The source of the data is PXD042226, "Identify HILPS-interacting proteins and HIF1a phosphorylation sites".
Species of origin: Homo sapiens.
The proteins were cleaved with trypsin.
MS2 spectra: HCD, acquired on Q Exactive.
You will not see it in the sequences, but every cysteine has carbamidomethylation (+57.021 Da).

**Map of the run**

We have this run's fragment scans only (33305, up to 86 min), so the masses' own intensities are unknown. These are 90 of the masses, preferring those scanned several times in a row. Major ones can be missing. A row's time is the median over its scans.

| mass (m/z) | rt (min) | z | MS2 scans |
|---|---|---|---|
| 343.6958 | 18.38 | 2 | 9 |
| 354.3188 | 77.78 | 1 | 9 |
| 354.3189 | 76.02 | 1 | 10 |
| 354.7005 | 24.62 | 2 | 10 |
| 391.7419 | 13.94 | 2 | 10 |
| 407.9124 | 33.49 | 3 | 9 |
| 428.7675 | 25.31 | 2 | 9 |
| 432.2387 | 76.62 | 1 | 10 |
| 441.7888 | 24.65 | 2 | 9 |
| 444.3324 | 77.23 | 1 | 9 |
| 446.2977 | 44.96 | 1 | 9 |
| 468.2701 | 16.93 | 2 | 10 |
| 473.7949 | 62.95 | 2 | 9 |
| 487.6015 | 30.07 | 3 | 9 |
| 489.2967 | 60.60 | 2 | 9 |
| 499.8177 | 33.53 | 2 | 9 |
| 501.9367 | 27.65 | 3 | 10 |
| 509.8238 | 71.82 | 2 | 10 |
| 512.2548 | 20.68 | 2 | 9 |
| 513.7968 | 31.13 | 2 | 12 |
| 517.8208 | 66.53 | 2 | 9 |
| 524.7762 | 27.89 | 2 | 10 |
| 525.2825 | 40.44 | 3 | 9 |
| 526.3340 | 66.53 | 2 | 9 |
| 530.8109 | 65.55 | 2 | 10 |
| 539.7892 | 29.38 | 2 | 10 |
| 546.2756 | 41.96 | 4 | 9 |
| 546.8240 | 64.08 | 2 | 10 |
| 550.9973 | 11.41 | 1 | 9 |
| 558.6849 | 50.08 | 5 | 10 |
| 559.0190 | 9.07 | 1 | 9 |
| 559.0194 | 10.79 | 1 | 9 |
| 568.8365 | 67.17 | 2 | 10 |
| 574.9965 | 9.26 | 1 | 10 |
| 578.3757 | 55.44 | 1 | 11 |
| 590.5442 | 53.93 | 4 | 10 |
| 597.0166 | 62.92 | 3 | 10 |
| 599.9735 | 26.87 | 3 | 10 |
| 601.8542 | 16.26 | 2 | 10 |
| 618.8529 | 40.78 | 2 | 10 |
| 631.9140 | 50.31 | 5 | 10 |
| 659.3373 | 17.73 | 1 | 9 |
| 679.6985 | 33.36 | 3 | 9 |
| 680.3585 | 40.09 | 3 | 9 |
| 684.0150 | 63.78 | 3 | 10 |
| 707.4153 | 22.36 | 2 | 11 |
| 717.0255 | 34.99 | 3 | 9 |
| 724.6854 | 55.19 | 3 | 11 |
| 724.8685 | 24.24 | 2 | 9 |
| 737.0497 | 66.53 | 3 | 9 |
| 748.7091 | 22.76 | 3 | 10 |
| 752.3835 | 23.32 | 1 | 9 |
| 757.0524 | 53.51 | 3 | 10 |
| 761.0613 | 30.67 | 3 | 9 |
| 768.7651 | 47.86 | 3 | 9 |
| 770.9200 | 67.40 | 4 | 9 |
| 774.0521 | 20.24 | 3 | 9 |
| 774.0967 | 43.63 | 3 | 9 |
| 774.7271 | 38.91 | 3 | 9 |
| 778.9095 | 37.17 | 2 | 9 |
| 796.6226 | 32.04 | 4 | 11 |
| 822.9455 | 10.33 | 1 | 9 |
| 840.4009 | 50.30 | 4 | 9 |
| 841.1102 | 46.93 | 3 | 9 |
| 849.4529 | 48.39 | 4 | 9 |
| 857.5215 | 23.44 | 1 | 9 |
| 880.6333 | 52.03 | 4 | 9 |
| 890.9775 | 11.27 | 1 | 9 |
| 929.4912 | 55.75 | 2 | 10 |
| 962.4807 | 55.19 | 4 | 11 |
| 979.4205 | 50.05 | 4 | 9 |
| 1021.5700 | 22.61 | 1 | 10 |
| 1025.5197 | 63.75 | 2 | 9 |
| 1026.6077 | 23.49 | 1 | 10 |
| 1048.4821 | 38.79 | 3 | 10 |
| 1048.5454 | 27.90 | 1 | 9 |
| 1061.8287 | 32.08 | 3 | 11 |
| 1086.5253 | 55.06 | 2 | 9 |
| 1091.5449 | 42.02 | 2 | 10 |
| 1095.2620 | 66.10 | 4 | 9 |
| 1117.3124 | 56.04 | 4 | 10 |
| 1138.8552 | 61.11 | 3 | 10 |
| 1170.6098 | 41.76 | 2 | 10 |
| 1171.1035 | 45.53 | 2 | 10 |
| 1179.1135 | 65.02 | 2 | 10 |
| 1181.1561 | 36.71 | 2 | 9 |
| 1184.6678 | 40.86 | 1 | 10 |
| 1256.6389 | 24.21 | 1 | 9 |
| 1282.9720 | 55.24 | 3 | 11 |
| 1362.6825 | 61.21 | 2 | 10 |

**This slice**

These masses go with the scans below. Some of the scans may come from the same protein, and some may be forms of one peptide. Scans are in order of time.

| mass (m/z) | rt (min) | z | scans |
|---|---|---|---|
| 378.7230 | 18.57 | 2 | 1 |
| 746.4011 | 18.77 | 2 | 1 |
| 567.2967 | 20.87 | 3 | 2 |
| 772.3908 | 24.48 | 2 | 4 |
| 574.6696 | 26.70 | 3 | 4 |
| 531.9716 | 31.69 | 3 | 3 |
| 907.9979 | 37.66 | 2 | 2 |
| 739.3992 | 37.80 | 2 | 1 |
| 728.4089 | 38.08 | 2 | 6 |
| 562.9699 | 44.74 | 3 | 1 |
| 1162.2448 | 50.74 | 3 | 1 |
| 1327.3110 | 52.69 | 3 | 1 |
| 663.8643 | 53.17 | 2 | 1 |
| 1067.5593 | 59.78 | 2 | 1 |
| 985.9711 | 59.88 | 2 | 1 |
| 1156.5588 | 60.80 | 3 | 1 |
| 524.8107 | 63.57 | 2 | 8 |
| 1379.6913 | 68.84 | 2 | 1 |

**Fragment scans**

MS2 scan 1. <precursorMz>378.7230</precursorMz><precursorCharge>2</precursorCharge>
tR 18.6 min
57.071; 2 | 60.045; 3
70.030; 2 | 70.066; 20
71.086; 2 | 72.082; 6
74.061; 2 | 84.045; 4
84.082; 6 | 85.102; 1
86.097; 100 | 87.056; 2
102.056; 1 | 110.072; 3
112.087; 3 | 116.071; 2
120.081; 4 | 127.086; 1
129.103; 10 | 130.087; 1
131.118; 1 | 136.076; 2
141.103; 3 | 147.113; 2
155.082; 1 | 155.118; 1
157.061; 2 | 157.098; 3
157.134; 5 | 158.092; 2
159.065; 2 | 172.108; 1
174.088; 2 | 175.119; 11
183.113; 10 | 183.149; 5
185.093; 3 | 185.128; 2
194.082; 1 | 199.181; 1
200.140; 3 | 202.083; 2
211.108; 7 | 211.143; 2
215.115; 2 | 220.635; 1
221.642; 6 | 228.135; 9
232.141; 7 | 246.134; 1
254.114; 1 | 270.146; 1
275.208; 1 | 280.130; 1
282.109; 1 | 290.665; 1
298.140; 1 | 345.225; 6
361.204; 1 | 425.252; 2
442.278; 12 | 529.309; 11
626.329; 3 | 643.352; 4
Top hit: LNSPIGR
Confidence: 99%
Close rivals: none
From: DNA-directed RNA polymerase II subunit RPB2 (POLR2B, P30876)
Peaks accounted for: 86.097 immonium L/I, 70.066 immonium P, 442.278 y4, 175.119 y1, 529.309 y5, 228.135 b2, 211.108 b2-NH3, 232.141 y2, 221.642 y4++, 345.225 y3, 183.149 internal PI-CO, 643.352 y6, 200.140 a2, 185.093 internal SP, 157.098 internal SP-CO, 112.087 immonium R-NH3, 60.045 immonium S, 626.329 y6-NH3, 87.056 immonium N, 158.092 y1-NH3, 202.083 internal NS, 211.143 internal PI, 215.115 y2-NH3, 425.252 y4-NH3, 174.088 internal NS-CO, 298.140 b3-NH3

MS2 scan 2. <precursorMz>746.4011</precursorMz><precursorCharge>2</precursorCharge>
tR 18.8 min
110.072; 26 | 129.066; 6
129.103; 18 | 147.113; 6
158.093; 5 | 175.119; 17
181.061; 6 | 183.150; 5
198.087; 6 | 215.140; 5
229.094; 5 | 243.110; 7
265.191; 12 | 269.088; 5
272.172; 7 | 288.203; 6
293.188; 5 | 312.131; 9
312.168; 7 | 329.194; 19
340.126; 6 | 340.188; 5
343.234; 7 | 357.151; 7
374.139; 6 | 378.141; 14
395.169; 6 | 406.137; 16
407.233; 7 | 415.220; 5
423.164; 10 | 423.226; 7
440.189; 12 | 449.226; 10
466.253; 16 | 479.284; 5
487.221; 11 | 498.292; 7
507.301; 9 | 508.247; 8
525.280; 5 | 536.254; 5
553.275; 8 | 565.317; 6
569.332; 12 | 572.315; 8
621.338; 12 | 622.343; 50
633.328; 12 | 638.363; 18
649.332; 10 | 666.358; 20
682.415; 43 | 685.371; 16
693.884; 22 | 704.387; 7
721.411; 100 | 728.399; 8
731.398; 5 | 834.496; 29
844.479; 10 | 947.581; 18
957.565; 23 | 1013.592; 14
Top hit: TVSYKACLPPSLR
Confidence: 35%
Close rivals: other (65%)
From: Tyrosine-protein kinase JAK3 (JAK3, P52333), if the peptide is right
Peaks accounted for: 682.415 y6, 175.119 y1, 569.332 y5, 633.328 b6-NH3, 288.203 y2, 158.093 y1-NH3

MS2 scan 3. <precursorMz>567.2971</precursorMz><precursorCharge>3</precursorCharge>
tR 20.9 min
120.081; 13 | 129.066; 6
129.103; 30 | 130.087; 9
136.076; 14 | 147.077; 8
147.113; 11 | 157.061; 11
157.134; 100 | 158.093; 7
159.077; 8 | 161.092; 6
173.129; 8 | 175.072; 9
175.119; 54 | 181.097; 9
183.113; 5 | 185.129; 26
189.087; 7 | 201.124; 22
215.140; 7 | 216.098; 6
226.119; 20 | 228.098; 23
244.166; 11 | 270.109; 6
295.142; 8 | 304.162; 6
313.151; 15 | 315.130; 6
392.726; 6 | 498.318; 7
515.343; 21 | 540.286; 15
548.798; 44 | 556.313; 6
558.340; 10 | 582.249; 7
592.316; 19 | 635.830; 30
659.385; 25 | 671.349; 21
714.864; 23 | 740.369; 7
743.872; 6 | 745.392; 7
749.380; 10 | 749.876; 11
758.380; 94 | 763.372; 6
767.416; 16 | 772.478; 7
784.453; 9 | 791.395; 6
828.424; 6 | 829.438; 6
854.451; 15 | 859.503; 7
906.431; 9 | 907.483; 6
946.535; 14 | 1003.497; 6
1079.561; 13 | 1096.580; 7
Top hit: AISSASSPQSPGDALRR
Confidence: 99%
Close rivals: none
From: Zinc finger RNA-binding protein (ZFR, Q96KR1)
Peaks accounted for: 157.134 a2, 758.380 y15++, 175.119 y1, 548.798 y10++, 635.830 y12++, 185.129 b2, 714.864 y14++, 201.124 internal IS, 671.349 y13++, 515.343 y4, 226.119 internal PQ, 592.316 y11++, 767.416 y7-NH3, 540.286 y10-NH3++, 313.151 internal SPQ, 854.451 y8-NH3, 1079.561 y10-NH3, 244.166 a3, 157.061 internal SS-H2O, 749.876 y15-H2O++ M+1, 749.380 y15-H2O++, 175.072 internal SS, 295.142 internal SPQ-H2O, 159.077 internal SA, 147.077 internal SS-CO, 173.129 internal IS-CO, 582.249 internal PQSPGD, 158.093 y1-NH3, 498.318 y4-NH3, 1096.580 y10, 392.726 y7++, 270.109 internal PGD, 216.098 internal QS, 183.113 internal IS-H2O

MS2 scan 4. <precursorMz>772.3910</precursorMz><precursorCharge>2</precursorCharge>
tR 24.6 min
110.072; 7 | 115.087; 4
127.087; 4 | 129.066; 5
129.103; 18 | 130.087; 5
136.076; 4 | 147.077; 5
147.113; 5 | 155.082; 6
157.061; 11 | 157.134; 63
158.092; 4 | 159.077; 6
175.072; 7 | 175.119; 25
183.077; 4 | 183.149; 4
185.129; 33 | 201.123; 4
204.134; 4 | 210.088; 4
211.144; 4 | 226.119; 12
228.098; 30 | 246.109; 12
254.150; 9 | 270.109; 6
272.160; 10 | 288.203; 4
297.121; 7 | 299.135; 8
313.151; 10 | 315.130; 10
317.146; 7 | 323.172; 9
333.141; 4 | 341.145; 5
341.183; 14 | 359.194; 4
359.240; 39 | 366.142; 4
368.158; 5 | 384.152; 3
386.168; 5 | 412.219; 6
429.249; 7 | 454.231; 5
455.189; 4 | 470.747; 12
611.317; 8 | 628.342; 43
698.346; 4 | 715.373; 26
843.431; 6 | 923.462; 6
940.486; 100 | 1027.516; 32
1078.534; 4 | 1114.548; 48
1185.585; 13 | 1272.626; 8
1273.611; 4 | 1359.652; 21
Relative to scan 3, the neutral mass is about 156.10 Da lighter. Recurring here: that scan's b2 and y1. Shifted by that mass, divided by the ion's charge: that scan's y4 to 359.240 (y3 here), y10 to 940.486 (y9 here), y10++ to 470.747 (y9++ here).
Top hit: AISSASSPQSPGDALR
Confidence: 99%
Close rivals: none
From: Zinc finger RNA-binding protein (ZFR, Q96KR1)
Peaks accounted for: 940.486 y9, 157.134 a2, 1114.548 y11, 628.342 y6, 359.240 y3, 185.129 b2, 1027.516 y10, 228.098 internal SSA-H2O, 715.373 y7, 175.119 y1, 1359.652 y14, 341.183 b4-H2O, 1185.585 y12, 226.119 internal PQ, 470.747 y9++, 246.109 internal SSA, 157.061 internal SS-H2O, 313.151 internal SPQ, 272.160 b3, 254.150 b3-H2O, 1272.626 y13, 611.317 y6-NH3, 175.072 internal SS, 159.077 internal SA, 270.109 internal PGD, 843.431 y8, 412.219 b5-H2O, 923.462 y9-NH3, 155.082 internal PG, 454.231 internal PGDAL, 341.145 internal PGDA, 147.077 internal SS-CO, 127.087 internal PG-CO, 201.123 internal IS, 359.194 b4, 158.092 y1-NH3, 288.203 y2, 333.141 internal SSAS, 698.346 y7-NH3

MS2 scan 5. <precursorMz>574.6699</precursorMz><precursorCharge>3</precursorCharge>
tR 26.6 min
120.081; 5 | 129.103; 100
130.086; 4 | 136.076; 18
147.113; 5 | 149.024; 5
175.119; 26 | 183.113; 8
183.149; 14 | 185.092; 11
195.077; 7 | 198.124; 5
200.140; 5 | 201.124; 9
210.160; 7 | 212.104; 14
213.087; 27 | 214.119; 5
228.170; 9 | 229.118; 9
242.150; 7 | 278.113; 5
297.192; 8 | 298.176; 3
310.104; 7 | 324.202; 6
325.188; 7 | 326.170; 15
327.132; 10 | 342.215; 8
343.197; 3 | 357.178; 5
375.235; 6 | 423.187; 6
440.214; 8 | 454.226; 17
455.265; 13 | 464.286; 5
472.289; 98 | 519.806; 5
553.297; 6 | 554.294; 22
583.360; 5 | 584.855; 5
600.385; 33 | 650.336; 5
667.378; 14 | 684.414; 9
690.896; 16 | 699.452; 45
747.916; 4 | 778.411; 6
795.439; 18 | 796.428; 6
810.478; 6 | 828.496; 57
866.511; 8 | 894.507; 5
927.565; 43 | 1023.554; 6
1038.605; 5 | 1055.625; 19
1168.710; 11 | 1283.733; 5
Top hit: KVNPDLQVEVKPSIR
Confidence: 99%
Close rivals: none
From: Zinc finger RNA-binding protein (ZFR, Q96KR1)
Peaks accounted for: 472.289 y4, 828.496 y7, 699.452 y6, 927.565 y8, 600.385 y5, 213.087 internal PD, 175.119 y1, 554.294 b5, 1055.625 y9, 795.439 b7, 690.896 y12++, 326.170 internal PDL, 212.104 internal NP, 667.378 b6, 455.265 y4-NH3, 185.092 internal PS, 1168.710 y10, 327.132 internal NPD, 229.118 internal DL, 201.124 internal SI, 228.170 b2, 183.113 internal SI-H2O, 440.214 internal NPDL, 866.511 a8, 342.215 b3, 210.160 b2-H2O, 325.188 b3-NH3, 242.150 internal LQ, 324.202 b3-H2O, 778.411 b7-NH3, 810.478 y7-H2O, 1023.554 b9, 553.297 b10-NH3++, 375.235 y3, 1283.733 y11, 464.286 y8++, 1038.605 y9-NH3, 583.360 y5-NH3, 519.806 y9-NH3++, 584.855 y10++, 214.119 internal VN, 894.507 b8, 357.178 internal DLQ, 747.916 y13++, 298.176 internal PSI

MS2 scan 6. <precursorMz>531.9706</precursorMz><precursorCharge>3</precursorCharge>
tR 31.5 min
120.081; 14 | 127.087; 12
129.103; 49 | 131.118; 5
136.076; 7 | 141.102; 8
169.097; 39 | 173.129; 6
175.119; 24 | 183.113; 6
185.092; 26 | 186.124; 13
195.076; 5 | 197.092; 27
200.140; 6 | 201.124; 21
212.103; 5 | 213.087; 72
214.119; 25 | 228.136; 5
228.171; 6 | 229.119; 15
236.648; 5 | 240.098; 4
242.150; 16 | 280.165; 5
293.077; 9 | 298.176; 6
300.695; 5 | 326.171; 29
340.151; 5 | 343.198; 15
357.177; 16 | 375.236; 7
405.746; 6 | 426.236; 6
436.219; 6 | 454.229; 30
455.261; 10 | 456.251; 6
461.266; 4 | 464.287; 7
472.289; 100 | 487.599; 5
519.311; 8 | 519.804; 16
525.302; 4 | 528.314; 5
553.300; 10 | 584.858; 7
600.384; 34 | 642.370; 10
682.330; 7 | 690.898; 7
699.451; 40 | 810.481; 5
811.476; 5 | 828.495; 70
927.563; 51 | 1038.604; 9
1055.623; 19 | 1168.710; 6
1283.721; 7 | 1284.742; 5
Against scan 5, this peptide measures about 128.10 Da lighter. Shared peaks include scan 5's y6, y7, y8, y8++, y9, y10, y10++ and y12++. Shifted by that mass: scan 5's b3 to 214.119 (b2 here).
Top hit: VNPDLQVEVKPSIR
Confidence: 99%
Close rivals: none
From: Zinc finger RNA-binding protein (ZFR, Q96KR1)
Peaks accounted for: 472.289 y4, 213.087 internal PD, 828.495 y7, 927.563 y8, 699.451 y6, 600.384 y5, 454.229 internal PDLQ, 326.171 internal PDL, 197.092 b2-NH3, 185.092 internal PS, 214.119 b2, 175.119 y1, 201.124 internal SI, 1055.623 y9, 357.177 internal DLQ, 519.804 y9-NH3++, 242.150 internal LQ, 229.119 internal DL, 186.124 a2, 455.261 y4-NH3, 642.370 y11++, 553.300 b10-NH3++, 1038.604 y9-NH3, 519.311 y9-H2O++, 690.898 y12++, 464.287 y8++, 375.236 y3, 584.858 y10++, 298.176 internal PSI, 405.746 y7-H2O++, 1168.710 y10, 228.171 internal VK, 183.113 internal SI-H2O, 173.129 internal SI-CO, 228.136 y4-NH3++, 528.314 y9++, 811.476 y7-NH3, 280.165 internal PSI-H2O, 236.648 y4++, 810.481 y7-H2O, 212.103 internal NP, 300.695 y5++

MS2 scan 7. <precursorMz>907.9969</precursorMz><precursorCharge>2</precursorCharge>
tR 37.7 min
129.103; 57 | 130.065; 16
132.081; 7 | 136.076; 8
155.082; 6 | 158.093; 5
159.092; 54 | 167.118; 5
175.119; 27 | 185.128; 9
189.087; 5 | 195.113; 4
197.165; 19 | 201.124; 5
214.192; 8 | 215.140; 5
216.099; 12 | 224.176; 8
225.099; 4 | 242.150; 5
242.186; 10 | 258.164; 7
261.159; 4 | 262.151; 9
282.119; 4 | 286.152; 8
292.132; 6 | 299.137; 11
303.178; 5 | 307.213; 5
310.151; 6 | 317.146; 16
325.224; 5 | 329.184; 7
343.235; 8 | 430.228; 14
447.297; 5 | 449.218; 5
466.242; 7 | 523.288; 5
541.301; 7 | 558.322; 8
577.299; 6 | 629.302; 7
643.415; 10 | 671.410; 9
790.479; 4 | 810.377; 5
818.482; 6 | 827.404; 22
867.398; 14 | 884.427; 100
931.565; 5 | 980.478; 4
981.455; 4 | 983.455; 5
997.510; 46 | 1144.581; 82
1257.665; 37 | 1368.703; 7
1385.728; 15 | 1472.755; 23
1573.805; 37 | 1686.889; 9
Top hit: KITSQIFIGPTYYQR
Confidence: 99%
Close rivals: none
From: DNA-directed RNA polymerase II subunit RPB2 (POLR2B, P30876)
Peaks accounted for: 884.427 y7, 1144.581 y9, 997.510 y8, 1257.665 y10, 1573.805 y13, 175.119 y1, 1472.755 y12, 827.404 y6, 317.146 internal TSQ, 1385.728 y11, 867.398 y7-NH3, 430.228 internal ITSQ, 216.099 internal SQ, 299.137 internal TSQ-H2O, 643.415 a6, 242.186 b2, 671.410 b6, 1686.889 y14, 343.235 b3, 286.152 y2-NH3, 214.192 a2, 136.076 immonium Y, 558.322 b5, 224.176 b2-H2O, 329.184 internal SQI, 629.302 y4, 541.301 b5-NH3, 466.242 y3, 1368.703 y11-NH3, 292.132 internal YQ, 155.082 internal GP, 818.482 b7, 325.224 b3-H2O, 242.150 internal QI, 303.178 y2, 810.377 y6-NH3, 158.093 y1-NH3, 931.565 b8, 215.140 internal IT, 449.218 y3-NH3, 189.087 internal TS, 261.159 internal IF, 980.478 y8-NH3, 790.479 a7

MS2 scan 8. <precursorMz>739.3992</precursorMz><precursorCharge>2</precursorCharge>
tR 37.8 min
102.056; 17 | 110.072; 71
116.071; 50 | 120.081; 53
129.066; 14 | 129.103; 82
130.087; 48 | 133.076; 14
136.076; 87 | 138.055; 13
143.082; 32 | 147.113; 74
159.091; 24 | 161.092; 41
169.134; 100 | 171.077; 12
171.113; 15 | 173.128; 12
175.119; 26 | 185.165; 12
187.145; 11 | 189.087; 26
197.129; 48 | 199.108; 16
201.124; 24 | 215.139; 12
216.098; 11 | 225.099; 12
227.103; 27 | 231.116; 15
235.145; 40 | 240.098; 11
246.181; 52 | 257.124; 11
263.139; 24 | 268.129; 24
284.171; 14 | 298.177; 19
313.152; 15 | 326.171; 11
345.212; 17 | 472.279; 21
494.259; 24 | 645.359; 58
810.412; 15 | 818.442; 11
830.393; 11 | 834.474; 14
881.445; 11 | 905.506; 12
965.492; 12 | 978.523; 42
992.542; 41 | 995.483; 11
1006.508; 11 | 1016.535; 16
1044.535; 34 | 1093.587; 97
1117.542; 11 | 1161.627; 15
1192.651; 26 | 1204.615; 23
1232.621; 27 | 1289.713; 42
Top hit: STPVTSAVQIPEVK and a sodium ion in place of a proton (+21.982 Da), position not fixed by the fragments
Confidence: 90%
Close rivals: none
From: Zinc finger RNA-binding protein (ZFR, Q96KR1)
Peaks accounted for: 1093.587 y10, 129.103 y1-H2O, 147.113 y1, 645.359 y12++, 246.181 y2, 130.087 y1-NH3, 1289.713 y12, 161.092 a2, 992.542 y9, 1232.621 b12, 189.087 b2, 1192.651 y11, 494.259 y4, 268.129 b3-H2O, 1204.615 a12, 298.177 internal TPV, 834.474 y7, 171.077 b2-H2O, 905.506 y8

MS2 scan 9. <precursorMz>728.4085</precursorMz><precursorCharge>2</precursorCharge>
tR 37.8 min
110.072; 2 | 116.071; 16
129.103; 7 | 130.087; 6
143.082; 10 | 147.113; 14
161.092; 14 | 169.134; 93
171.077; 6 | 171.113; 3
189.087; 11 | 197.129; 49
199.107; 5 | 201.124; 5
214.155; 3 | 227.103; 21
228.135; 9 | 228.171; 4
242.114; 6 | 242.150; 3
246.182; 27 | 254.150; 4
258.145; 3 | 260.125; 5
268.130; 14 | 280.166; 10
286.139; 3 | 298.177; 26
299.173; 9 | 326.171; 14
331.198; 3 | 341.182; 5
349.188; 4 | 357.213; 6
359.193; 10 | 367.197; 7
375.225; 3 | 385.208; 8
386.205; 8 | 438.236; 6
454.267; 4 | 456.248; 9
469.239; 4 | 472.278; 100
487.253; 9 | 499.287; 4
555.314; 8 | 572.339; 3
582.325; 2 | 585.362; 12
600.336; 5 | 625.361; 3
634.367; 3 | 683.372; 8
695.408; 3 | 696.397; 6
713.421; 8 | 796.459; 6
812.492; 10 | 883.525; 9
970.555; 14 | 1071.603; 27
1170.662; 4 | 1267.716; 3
Against scan 8, this peptide measures about 21.98 Da lighter. Shared peaks include that scan's b2, y1 and y2. Shifted by that mass: that scan's y4 to 472.278, y7 to 812.492, y8 to 883.525, y9 to 970.555, y10 to 1071.603.
Top hit: STPVTSAVQIPEVK
Confidence: 99%
Close rivals: none
From: Zinc finger RNA-binding protein (ZFR, Q96KR1)
Peaks accounted for: 472.278 y4, 169.134 internal PV-CO, 197.129 internal PV, 1071.603 y10, 246.182 y2, 298.177 internal TPV, 227.103 internal PE, 268.130 b3-H2O, 326.171 internal PEV, 161.092 a2, 147.113 y1, 970.555 y9, 585.362 y5, 189.087 b2, 280.166 internal TPV-H2O, 812.492 y7, 359.193 internal VTSA, 883.525 y8, 299.173 internal AVQ, 456.248 internal PVTSA, 228.135 internal VQ, 385.208 b4, 386.205 internal SAVQ, 713.421 y6, 555.314 internal PVTSAV, 367.197 b4-H2O, 129.103 y1-H2O, 696.397 y6-NH3, 357.213 y3-H2O, 242.114 internal TSA-H2O, 130.087 y1-NH3, 171.077 b2-H2O, 260.125 internal TSA, 201.124 internal VT, 199.107 internal TP, 228.171 y2-H2O, 1170.662 y11, 454.267 y4-H2O, 258.145 a3, 286.139 b3, 214.155 internal QI-CO, 171.113 internal AV, 1267.716 y12, 375.225 y3, 695.408 y6-H2O, 242.150 internal QI, 634.367 y12++, 625.361 y12-H2O++

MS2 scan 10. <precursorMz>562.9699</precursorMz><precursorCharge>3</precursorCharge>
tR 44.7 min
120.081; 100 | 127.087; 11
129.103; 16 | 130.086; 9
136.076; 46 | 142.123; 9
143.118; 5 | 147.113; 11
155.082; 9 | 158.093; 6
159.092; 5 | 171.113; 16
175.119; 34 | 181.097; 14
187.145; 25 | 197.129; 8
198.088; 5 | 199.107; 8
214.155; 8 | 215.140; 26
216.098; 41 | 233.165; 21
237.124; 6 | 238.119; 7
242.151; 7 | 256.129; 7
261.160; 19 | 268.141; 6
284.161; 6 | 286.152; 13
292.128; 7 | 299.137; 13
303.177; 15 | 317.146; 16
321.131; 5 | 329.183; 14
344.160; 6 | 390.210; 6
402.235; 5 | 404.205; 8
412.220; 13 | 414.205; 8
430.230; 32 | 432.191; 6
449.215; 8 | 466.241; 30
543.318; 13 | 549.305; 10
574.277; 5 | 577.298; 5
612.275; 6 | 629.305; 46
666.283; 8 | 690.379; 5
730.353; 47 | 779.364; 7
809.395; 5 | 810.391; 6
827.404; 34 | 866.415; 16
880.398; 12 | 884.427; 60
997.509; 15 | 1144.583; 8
Compared with scan 7, this peptide measures about 128.09 Da lighter. Shared peaks include that scan's y1, y2, y3, y4, y6, y7, y8 and y9. Shifted by that mass: scan 7's b3 to 215.140 (b2 here), b5 to 430.230 (b4 here), b6 to 543.318 (b5 here), b7 to 690.379 (b6 here).
Top hit: ITSQIFIGPTYYQR
Confidence: 99%
Close rivals: none
From: DNA-directed RNA polymerase II subunit RPB2 (POLR2B, P30876)
Peaks accounted for: 120.081 immonium F, 884.427 y7, 730.353 y5, 629.305 y4, 136.076 immonium Y, 216.098 internal SQ, 827.404 y6, 175.119 y1, 430.230 b4, 466.241 y3, 215.140 b2, 187.145 a2, 233.165 internal IF-CO, 261.160 internal IF, 171.113 internal IG, 317.146 internal TSQ, 866.415 y7-H2O, 303.177 y2, 997.509 y8, 329.183 internal SQI, 181.097 internal PT-H2O, 543.318 b5, 286.152 y2-NH3, 412.220 b4-H2O, 299.137 internal TSQ-H2O, 127.087 internal GP-CO, 155.082 internal GP, 197.129 b2-H2O, 414.205 y6++, 449.215 y3-NH3, 1144.583 y9, 199.107 internal PT, 214.155 internal QI-CO, 292.128 internal YQ, 256.129 internal GPT, 242.151 internal QI, 238.119 internal GPT-H2O, 612.275 y4-NH3, 284.161 b3-H2O, 158.093 y1-NH3, 690.379 b6, 809.395 y6-H2O, 198.088 internal SQ-H2O, 402.235 a4, 143.118 internal IG-CO

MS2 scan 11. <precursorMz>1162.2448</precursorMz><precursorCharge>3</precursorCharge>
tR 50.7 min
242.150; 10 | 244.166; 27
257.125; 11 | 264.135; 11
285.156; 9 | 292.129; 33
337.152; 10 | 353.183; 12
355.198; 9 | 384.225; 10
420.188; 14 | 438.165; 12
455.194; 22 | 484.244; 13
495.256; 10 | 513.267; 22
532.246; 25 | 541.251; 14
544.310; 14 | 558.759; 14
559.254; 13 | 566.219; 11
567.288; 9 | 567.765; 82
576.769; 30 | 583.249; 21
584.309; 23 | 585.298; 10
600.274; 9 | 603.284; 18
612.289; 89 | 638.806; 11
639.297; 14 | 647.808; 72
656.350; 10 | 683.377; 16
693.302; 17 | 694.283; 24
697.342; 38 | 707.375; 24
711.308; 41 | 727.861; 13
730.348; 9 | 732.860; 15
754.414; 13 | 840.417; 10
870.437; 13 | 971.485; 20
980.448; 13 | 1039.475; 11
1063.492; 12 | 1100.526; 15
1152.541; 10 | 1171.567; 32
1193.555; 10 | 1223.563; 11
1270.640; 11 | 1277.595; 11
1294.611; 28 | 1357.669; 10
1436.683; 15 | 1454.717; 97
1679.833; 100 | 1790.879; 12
Top hit: QYYQQPTATAAAVAAAAQPQPSVAETYYQTAPK
Confidence: 99%
Close rivals: none
From: Zinc finger RNA-binding protein (ZFR, Q96KR1)
Peaks accounted for: 1679.833 y15, 1454.717 y13, 711.308 b5, 292.129 b2, 1171.567 y10, 1294.611 b12, 244.166 y2, 694.283 b5-NH3, 707.375 y6, 455.194 b3, 513.267 internal PTATAA, 583.249 b4, 971.485 y8, 693.302 b5-H2O, 1100.526 y9, 544.310 y5, 420.188 internal YQQ, 484.244 internal PSVAE, 980.448 b8, 870.437 y7, 727.861 y13++, 1790.879 y16-NH3, 438.165 b3-NH3, 1063.492 b9-H2O, 1223.563 b11, 1270.640 y11, 1277.595 b12-NH3, 264.135 a2, 257.125 internal QQ, 242.150 internal AAV, 1357.669 y12, 840.417 y15++, 1152.541 b10, 355.198 internal PSVA, 285.156 internal AAAA

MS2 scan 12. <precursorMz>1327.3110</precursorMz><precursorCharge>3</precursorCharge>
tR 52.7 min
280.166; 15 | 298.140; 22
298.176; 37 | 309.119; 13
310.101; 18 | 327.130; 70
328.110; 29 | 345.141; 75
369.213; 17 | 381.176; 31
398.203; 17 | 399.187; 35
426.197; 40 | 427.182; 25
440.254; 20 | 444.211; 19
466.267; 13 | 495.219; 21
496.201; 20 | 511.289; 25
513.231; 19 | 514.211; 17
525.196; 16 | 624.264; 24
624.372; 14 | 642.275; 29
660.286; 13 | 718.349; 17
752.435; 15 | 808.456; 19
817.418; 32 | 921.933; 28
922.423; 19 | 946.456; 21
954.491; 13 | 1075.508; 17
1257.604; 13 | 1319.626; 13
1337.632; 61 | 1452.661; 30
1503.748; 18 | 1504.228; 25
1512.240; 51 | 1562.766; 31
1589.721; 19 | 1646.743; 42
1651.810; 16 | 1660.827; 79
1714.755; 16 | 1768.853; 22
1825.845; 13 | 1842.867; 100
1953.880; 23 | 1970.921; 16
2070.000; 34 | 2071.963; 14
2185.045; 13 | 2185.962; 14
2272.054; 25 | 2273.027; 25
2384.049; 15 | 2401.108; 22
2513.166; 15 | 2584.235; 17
Top hit: QDTVSEPVTPASLAALQSDVQPVGHDYVEEVRNDEGK
Confidence: 99%
Close rivals: none
From: Zinc finger RNA-binding protein (ZFR, Q96KR1)
Peaks accounted for: 1842.867 y16, 1660.827 y31++, 345.141 b3, 327.130 b3-H2O, 1337.632 y11, 1512.240 y28++, 1646.743 y14, 426.197 b4-H2O, 298.176 internal PVT, 2070.000 y18, 817.418 y7, 1562.766 y29++, 1452.661 y12, 642.275 b6-H2O, 921.933 y16++, 511.289 internal PASLAA, 427.182 b4-NH3, 2272.054 y20, 1768.853 y33++, 946.456 y8, 440.254 internal PASLA, 444.211 b4, 1589.721 y13, 513.231 b5-H2O, 514.211 b5-NH3, 2584.235 y23, 369.213 internal VTPA, 718.349 y6, 1075.508 y9, 1651.810 y31-H2O++, 1970.921 y17, 280.166 internal PVT-H2O, 1825.845 y16-NH3, 1319.626 y11-H2O, 466.267 internal PVTPA, 660.286 b6

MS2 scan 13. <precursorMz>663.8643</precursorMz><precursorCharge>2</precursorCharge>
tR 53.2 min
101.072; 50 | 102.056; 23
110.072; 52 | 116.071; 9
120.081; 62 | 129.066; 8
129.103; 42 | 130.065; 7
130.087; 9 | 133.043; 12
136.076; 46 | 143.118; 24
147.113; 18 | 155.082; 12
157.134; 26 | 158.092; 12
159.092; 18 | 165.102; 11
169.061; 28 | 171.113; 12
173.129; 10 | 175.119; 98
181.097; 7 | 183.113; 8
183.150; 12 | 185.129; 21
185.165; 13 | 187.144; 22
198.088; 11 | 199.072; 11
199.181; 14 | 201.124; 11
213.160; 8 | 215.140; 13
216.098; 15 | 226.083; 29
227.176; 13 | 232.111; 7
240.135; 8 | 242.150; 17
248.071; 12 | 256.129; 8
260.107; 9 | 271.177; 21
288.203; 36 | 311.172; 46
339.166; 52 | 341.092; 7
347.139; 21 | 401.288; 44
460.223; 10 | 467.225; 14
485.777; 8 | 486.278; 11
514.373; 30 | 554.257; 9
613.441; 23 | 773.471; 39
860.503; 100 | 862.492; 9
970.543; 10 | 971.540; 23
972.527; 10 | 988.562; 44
Top hit: AN(-nh3)GLQSCVIIIR
Confidence: 75%
Close rivals: other (25%)
From: Zinc finger RNA-binding protein (ZFR, Q96KR1), if the peptide is right
Peaks accounted for: 860.503 y7, 175.119 y1, 339.166 b4, 101.072 immonium Q, 311.172 a4, 988.562 y8, 401.288 y3, 773.471 y6, 288.203 y2, 514.373 y4, 226.083 b3, 169.061 b2, 143.118 internal GL-CO, 971.540 y8-NH3, 613.441 y5, 347.139 internal SCV, 271.177 y2-NH3, 242.150 internal LQ, 216.098 internal QS, 199.181 internal II-CO, 467.225 b5, 185.165 internal VI-CO, 227.176 internal II, 158.092 y1-NH3, 171.113 internal GL, 248.071 internal SC, 133.043 immonium C(cam), 486.278 internal CVII, 198.088 a3, 460.223 internal SCVI, 970.543 y8-H2O, 554.257 b6, 260.107 internal CV, 485.777 y8-H2O++, 213.160 internal VI, 232.111 internal CV-CO

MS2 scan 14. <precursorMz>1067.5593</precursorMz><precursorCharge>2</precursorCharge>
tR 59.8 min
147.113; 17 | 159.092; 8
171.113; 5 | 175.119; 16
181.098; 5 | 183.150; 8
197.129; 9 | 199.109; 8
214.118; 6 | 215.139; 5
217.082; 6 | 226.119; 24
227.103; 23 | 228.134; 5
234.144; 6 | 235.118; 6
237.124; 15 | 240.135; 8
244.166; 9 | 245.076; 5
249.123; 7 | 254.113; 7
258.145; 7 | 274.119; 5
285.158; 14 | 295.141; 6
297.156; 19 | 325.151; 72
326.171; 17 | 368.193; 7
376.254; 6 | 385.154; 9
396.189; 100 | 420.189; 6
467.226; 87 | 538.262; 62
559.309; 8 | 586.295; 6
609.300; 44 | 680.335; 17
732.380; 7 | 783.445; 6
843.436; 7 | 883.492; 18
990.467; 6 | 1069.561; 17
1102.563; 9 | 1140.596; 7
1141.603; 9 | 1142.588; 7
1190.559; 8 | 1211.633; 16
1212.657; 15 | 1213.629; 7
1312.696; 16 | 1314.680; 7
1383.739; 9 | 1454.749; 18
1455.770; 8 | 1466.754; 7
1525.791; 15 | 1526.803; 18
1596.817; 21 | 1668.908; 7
Top hit: (pyro)-QAAAAAAAAAATAAWTGTTFTKK
Confidence: 90%
Close rivals: none
From: Zinc finger RNA-binding protein (ZFR, Q96KR1)
Peaks accounted for: 396.189 b5, 467.226 b6, 325.151 b4, 538.262 b7, 609.300 b8, 226.119 a3, 1596.817 y16, 297.156 a4, 1526.803 y15 M+1, 883.492 y8, 1454.749 y14, 1069.561 y9, 680.335 b9, 147.113 y1, 1211.633 y11, 1312.696 y12, 1525.791 y15, 285.158 internal AAAA, 1383.739 y13, 1141.603 y10 M+1, 159.092 immonium W, 368.193 a5, 254.113 b3, 1140.596 y10, 249.123 internal TF, 214.118 internal AAA, 376.254 y3

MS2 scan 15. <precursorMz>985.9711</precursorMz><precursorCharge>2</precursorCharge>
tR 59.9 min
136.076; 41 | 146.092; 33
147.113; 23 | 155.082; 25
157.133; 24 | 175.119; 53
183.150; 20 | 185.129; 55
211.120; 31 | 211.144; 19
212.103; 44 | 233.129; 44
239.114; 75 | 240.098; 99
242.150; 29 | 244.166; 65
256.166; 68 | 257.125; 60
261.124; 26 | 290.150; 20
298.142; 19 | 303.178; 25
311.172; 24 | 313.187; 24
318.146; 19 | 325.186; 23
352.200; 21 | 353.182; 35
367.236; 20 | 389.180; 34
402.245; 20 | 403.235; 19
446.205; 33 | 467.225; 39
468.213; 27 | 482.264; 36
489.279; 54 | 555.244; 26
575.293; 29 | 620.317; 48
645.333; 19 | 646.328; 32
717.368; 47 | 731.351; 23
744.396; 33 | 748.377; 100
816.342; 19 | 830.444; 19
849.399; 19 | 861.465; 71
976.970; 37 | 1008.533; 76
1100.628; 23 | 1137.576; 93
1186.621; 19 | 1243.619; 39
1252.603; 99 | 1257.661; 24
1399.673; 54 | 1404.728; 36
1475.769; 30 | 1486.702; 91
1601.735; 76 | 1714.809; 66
Top hit: QQLDSFDEFIQMSVQR
Confidence: 99%
Close rivals: none
From: DNA-directed RNA polymerase II subunit RPB2 (POLR2B, P30876)
Peaks accounted for: 748.377 y6, 240.098 b2-NH3, 1252.603 y10, 1137.576 y9, 1486.702 y12, 1601.735 y13, 1008.533 y8, 239.114 b2-H2O, 861.465 y7, 1714.809 y14, 257.125 b2, 489.279 y4, 1399.673 y11, 175.119 y1, 620.317 y5, 467.225 b4-H2O, 976.970 p-H2O++, 353.182 b3-NH3, 446.205 internal QMSV, 242.150 internal QL, 468.213 b4-NH3, 555.244 b5-NH3, 303.178 y2, 731.351 y6-NH3, 352.200 b3-H2O, 402.245 y3, 318.146 internal MSV, 849.399 y14-NH3++
Further peaks fit a co-eluting peptide: IAALQAFADQLIAAGHYAK (2+, m/z 986.54): 147.113 y1, 185.129 b2, 256.166 b3, 575.293 y5, 646.328 y6, 717.368 y7, 1186.621 y11, 1257.661 y12, 1404.728 y13, 1475.769 y14

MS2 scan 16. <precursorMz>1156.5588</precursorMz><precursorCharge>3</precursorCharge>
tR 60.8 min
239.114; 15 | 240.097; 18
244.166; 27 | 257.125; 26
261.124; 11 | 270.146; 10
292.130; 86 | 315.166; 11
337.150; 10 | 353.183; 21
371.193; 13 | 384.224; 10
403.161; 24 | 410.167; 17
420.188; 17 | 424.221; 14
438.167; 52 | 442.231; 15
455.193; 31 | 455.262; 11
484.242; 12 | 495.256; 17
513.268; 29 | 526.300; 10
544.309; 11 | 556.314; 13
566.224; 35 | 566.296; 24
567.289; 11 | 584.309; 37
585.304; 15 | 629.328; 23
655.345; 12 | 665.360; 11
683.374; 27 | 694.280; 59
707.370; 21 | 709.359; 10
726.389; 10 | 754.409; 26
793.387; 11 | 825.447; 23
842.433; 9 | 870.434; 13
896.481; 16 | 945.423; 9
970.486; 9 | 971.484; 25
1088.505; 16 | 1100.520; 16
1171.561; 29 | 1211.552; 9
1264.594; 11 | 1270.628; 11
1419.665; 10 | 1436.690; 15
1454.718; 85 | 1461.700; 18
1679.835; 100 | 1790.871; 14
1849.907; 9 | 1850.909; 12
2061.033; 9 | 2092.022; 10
Compared with scan 11, the neutral mass is about 17.06 Da lighter. Shared peaks include that scan's y6, y7, y8, y9, y10, y11, y13 and y15.
Top hit: (pyro)-QYYQQPTATAAAVAAAAQPQPSVAETYYQTAPK
Confidence: 90%
Close rivals: none
From: Zinc finger RNA-binding protein (ZFR, Q96KR1)
Peaks accounted for: 1679.835 y15, 292.130 internal YQ, 1454.718 y13, 694.280 b5, 438.167 b3, 566.224 b4, 455.193 internal YYQ, 513.268 internal PTATAA, 1171.561 y10, 244.166 y2, 257.125 internal QQ, 971.484 y8, 707.370 y6, 410.167 a3, 420.188 internal YQQ, 1100.520 y9, 1436.690 y13-H2O, 442.231 internal PTATA, 1790.871 y16-NH3, 371.193 internal PTAT, 870.434 y7, 484.242 internal PSVAE, 1270.628 y11, 544.309 y5, 315.166 internal ATAA, 270.146 internal PTA, 526.300 y5-H2O, 2092.022 y20

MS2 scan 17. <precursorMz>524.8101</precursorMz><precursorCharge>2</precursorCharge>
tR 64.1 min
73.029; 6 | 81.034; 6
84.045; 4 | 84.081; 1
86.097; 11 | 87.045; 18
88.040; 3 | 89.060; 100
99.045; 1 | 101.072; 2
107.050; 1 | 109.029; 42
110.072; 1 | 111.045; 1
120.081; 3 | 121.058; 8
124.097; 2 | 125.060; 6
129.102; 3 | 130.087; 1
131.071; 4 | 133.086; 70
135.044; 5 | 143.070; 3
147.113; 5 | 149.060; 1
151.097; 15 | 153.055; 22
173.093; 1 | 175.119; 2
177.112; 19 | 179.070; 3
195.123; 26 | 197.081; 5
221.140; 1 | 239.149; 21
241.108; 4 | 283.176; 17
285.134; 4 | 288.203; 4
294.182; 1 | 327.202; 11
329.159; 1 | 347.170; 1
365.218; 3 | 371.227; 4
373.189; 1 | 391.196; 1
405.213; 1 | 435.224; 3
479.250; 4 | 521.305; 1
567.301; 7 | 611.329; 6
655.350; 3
Top hit: none found

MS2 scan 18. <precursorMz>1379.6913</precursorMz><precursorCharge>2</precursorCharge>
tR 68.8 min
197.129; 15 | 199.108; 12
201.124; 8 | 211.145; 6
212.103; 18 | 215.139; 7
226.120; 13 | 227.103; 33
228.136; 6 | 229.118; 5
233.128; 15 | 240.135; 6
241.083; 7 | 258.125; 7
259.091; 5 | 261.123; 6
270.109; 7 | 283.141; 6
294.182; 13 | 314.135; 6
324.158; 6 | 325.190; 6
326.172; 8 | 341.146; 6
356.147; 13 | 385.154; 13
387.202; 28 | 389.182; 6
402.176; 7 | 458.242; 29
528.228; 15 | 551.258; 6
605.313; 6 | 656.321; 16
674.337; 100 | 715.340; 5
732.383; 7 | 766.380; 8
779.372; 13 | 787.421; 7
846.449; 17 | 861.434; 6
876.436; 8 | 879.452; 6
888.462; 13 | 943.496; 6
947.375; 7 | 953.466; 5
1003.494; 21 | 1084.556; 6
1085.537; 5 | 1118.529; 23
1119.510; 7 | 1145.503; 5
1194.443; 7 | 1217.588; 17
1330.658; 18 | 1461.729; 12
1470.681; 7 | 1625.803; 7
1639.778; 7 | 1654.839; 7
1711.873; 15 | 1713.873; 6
Top hit: not identified

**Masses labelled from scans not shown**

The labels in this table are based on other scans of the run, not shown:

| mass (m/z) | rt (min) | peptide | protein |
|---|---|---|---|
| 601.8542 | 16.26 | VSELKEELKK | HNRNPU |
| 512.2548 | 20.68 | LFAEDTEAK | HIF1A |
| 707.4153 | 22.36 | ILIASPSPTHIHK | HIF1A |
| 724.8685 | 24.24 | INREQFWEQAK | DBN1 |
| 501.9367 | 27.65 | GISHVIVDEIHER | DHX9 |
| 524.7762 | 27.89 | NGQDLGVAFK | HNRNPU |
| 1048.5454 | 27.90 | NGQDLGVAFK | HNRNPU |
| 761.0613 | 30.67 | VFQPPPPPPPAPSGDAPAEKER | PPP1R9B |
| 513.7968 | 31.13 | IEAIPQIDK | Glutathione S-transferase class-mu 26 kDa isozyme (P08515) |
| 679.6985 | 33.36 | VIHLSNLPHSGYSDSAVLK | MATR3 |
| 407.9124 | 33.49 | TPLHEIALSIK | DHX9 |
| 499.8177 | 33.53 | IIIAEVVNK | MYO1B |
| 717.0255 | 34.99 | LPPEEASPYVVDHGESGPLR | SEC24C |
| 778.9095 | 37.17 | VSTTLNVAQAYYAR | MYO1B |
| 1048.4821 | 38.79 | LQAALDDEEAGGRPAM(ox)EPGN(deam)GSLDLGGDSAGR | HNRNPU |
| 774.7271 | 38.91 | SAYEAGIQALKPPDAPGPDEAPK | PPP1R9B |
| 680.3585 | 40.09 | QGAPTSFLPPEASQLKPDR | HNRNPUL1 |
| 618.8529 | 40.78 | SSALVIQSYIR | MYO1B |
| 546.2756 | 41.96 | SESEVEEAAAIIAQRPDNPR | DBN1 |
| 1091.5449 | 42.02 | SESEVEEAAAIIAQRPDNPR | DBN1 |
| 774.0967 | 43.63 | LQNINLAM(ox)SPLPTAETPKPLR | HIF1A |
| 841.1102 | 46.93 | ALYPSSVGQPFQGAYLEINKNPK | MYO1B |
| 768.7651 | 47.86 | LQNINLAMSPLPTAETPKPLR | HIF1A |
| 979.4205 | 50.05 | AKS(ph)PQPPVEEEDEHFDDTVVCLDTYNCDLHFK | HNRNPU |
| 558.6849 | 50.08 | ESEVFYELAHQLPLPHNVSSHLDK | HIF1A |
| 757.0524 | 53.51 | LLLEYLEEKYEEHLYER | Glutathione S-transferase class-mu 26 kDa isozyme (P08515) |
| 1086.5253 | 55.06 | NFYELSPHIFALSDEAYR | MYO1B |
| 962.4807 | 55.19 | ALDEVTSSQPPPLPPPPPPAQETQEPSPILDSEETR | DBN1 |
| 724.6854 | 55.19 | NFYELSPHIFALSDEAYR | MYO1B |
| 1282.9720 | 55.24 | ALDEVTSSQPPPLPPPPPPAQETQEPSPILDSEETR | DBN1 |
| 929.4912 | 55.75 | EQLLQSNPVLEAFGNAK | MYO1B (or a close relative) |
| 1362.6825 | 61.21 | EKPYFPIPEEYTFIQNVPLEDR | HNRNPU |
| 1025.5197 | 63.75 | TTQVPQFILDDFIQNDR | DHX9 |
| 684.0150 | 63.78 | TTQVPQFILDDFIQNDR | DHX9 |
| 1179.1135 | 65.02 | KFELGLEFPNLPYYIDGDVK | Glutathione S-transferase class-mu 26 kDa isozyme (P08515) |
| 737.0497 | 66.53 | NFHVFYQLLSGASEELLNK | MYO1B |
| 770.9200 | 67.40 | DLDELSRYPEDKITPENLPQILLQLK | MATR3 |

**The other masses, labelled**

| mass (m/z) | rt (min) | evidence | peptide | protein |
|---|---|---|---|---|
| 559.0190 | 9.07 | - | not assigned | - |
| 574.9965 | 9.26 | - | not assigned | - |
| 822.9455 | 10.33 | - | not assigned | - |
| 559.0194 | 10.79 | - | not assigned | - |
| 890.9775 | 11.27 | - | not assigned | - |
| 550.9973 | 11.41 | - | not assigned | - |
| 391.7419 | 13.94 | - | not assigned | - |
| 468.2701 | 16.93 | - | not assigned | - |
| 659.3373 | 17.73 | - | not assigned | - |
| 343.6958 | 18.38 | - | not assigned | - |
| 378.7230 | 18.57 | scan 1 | LNSPIGR | POLR2B |
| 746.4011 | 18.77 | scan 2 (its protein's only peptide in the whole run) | TVSYKACLPPSLR (only a guess) | JAK3, if the peptide is right (rests on one peptide) |
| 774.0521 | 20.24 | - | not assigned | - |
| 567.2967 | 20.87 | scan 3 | AISSASSPQSPGDALRR | ZFR |
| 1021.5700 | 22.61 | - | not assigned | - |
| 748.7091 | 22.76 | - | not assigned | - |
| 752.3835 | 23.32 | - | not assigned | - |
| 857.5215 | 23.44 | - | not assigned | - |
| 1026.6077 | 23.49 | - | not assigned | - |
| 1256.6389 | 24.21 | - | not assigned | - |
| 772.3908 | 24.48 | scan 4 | AISSASSPQSPGDALR | ZFR |
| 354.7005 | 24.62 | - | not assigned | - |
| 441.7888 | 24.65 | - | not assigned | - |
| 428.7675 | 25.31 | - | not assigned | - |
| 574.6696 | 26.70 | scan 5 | KVNPDLQVEVKPSIR | ZFR |
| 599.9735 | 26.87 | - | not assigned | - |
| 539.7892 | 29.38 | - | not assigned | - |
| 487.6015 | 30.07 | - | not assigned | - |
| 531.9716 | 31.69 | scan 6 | VNPDLQVEVKPSIR | ZFR |
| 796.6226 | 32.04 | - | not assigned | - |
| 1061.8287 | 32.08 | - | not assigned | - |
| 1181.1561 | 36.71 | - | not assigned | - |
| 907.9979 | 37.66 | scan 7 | KITSQIFIGPTYYQR | POLR2B |
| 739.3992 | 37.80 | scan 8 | STPVTSAVQIPEVK with a sodium ion in place of a proton (+21.982 Da) (unlocalised) | ZFR |
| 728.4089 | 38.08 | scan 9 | STPVTSAVQIPEVK | ZFR |
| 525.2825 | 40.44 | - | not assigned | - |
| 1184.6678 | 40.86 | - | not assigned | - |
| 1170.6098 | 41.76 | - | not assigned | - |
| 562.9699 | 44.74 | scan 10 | ITSQIFIGPTYYQR | POLR2B |
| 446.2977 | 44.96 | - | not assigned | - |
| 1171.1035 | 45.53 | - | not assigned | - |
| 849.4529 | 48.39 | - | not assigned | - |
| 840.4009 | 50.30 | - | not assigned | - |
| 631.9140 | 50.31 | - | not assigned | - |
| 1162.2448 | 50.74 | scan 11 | QYYQQPTATAAAVAAAAQPQPSVAETYYQTAPK | ZFR |
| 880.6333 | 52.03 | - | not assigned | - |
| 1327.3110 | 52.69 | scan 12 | QDTVSEPVTPASLAALQSDVQPVGHDYVEEVRNDEGK | ZFR |
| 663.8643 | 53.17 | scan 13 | AN(-nh3)GLQSCVIIIR (uncertain) | ZFR, if the peptide is right |
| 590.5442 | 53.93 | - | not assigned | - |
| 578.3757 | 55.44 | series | likely a PEG-type polymer or detergent, in a series 44.026 Da apart in neutral mass | - |
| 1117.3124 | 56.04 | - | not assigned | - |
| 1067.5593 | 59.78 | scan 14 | (pyro)-QAAAAAAAAAATAAWTGTTFTKK | ZFR |
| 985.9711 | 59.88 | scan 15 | QQLDSFDEFIQMSVQR | POLR2B |
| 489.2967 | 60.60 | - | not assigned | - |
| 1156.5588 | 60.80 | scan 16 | (pyro)-QYYQQPTATAAAVAAAAQPQPSVAETYYQTAPK | ZFR |
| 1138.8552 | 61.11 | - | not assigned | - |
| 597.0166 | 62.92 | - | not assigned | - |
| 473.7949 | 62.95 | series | likely a PEG-type polymer or detergent, in a series 44.026 Da apart in neutral mass | - |
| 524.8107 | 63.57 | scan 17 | likely a PEG-type polymer or detergent, in a series 44.026 Da apart in neutral mass | - |
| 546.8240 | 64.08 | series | likely a PEG-type polymer or detergent, in a series 44.026 Da apart in neutral mass | - |
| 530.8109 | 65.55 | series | likely a PEG-type polymer or detergent, in a series 44.026 Da apart in neutral mass | - |
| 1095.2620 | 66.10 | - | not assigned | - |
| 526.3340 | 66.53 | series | likely a PEG-type polymer or detergent, in a series 44.026 Da apart in neutral mass | - |
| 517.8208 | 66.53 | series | likely a PEG-type polymer or detergent, in a series 44.026 Da apart in neutral mass | - |
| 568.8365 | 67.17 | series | likely a PEG-type polymer or detergent, in a series 44.026 Da apart in neutral mass | - |
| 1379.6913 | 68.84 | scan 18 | not assigned | - |
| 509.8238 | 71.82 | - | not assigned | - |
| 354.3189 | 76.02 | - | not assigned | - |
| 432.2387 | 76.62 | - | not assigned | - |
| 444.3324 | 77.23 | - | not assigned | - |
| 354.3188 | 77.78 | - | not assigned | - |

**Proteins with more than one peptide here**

- Scans 1, 7, 10 and 15: 4 peptides of DNA-directed RNA polymerase II subunit RPB2 (POLR2B, P30876). These scans cover residues 42-57, 485-491 and 1036-1050 of its 1174 residues.
- Scans 3, 4, 5, 6, 8, 9, 11, 12, 14 and 16: 8 peptides of Zinc finger RNA-binding protein (ZFR, Q96KR1). These scans cover residues 159-191, 289-311, 528-578, 613-627 and 954-970 of its 1074 residues. Scan 13 may belong here too.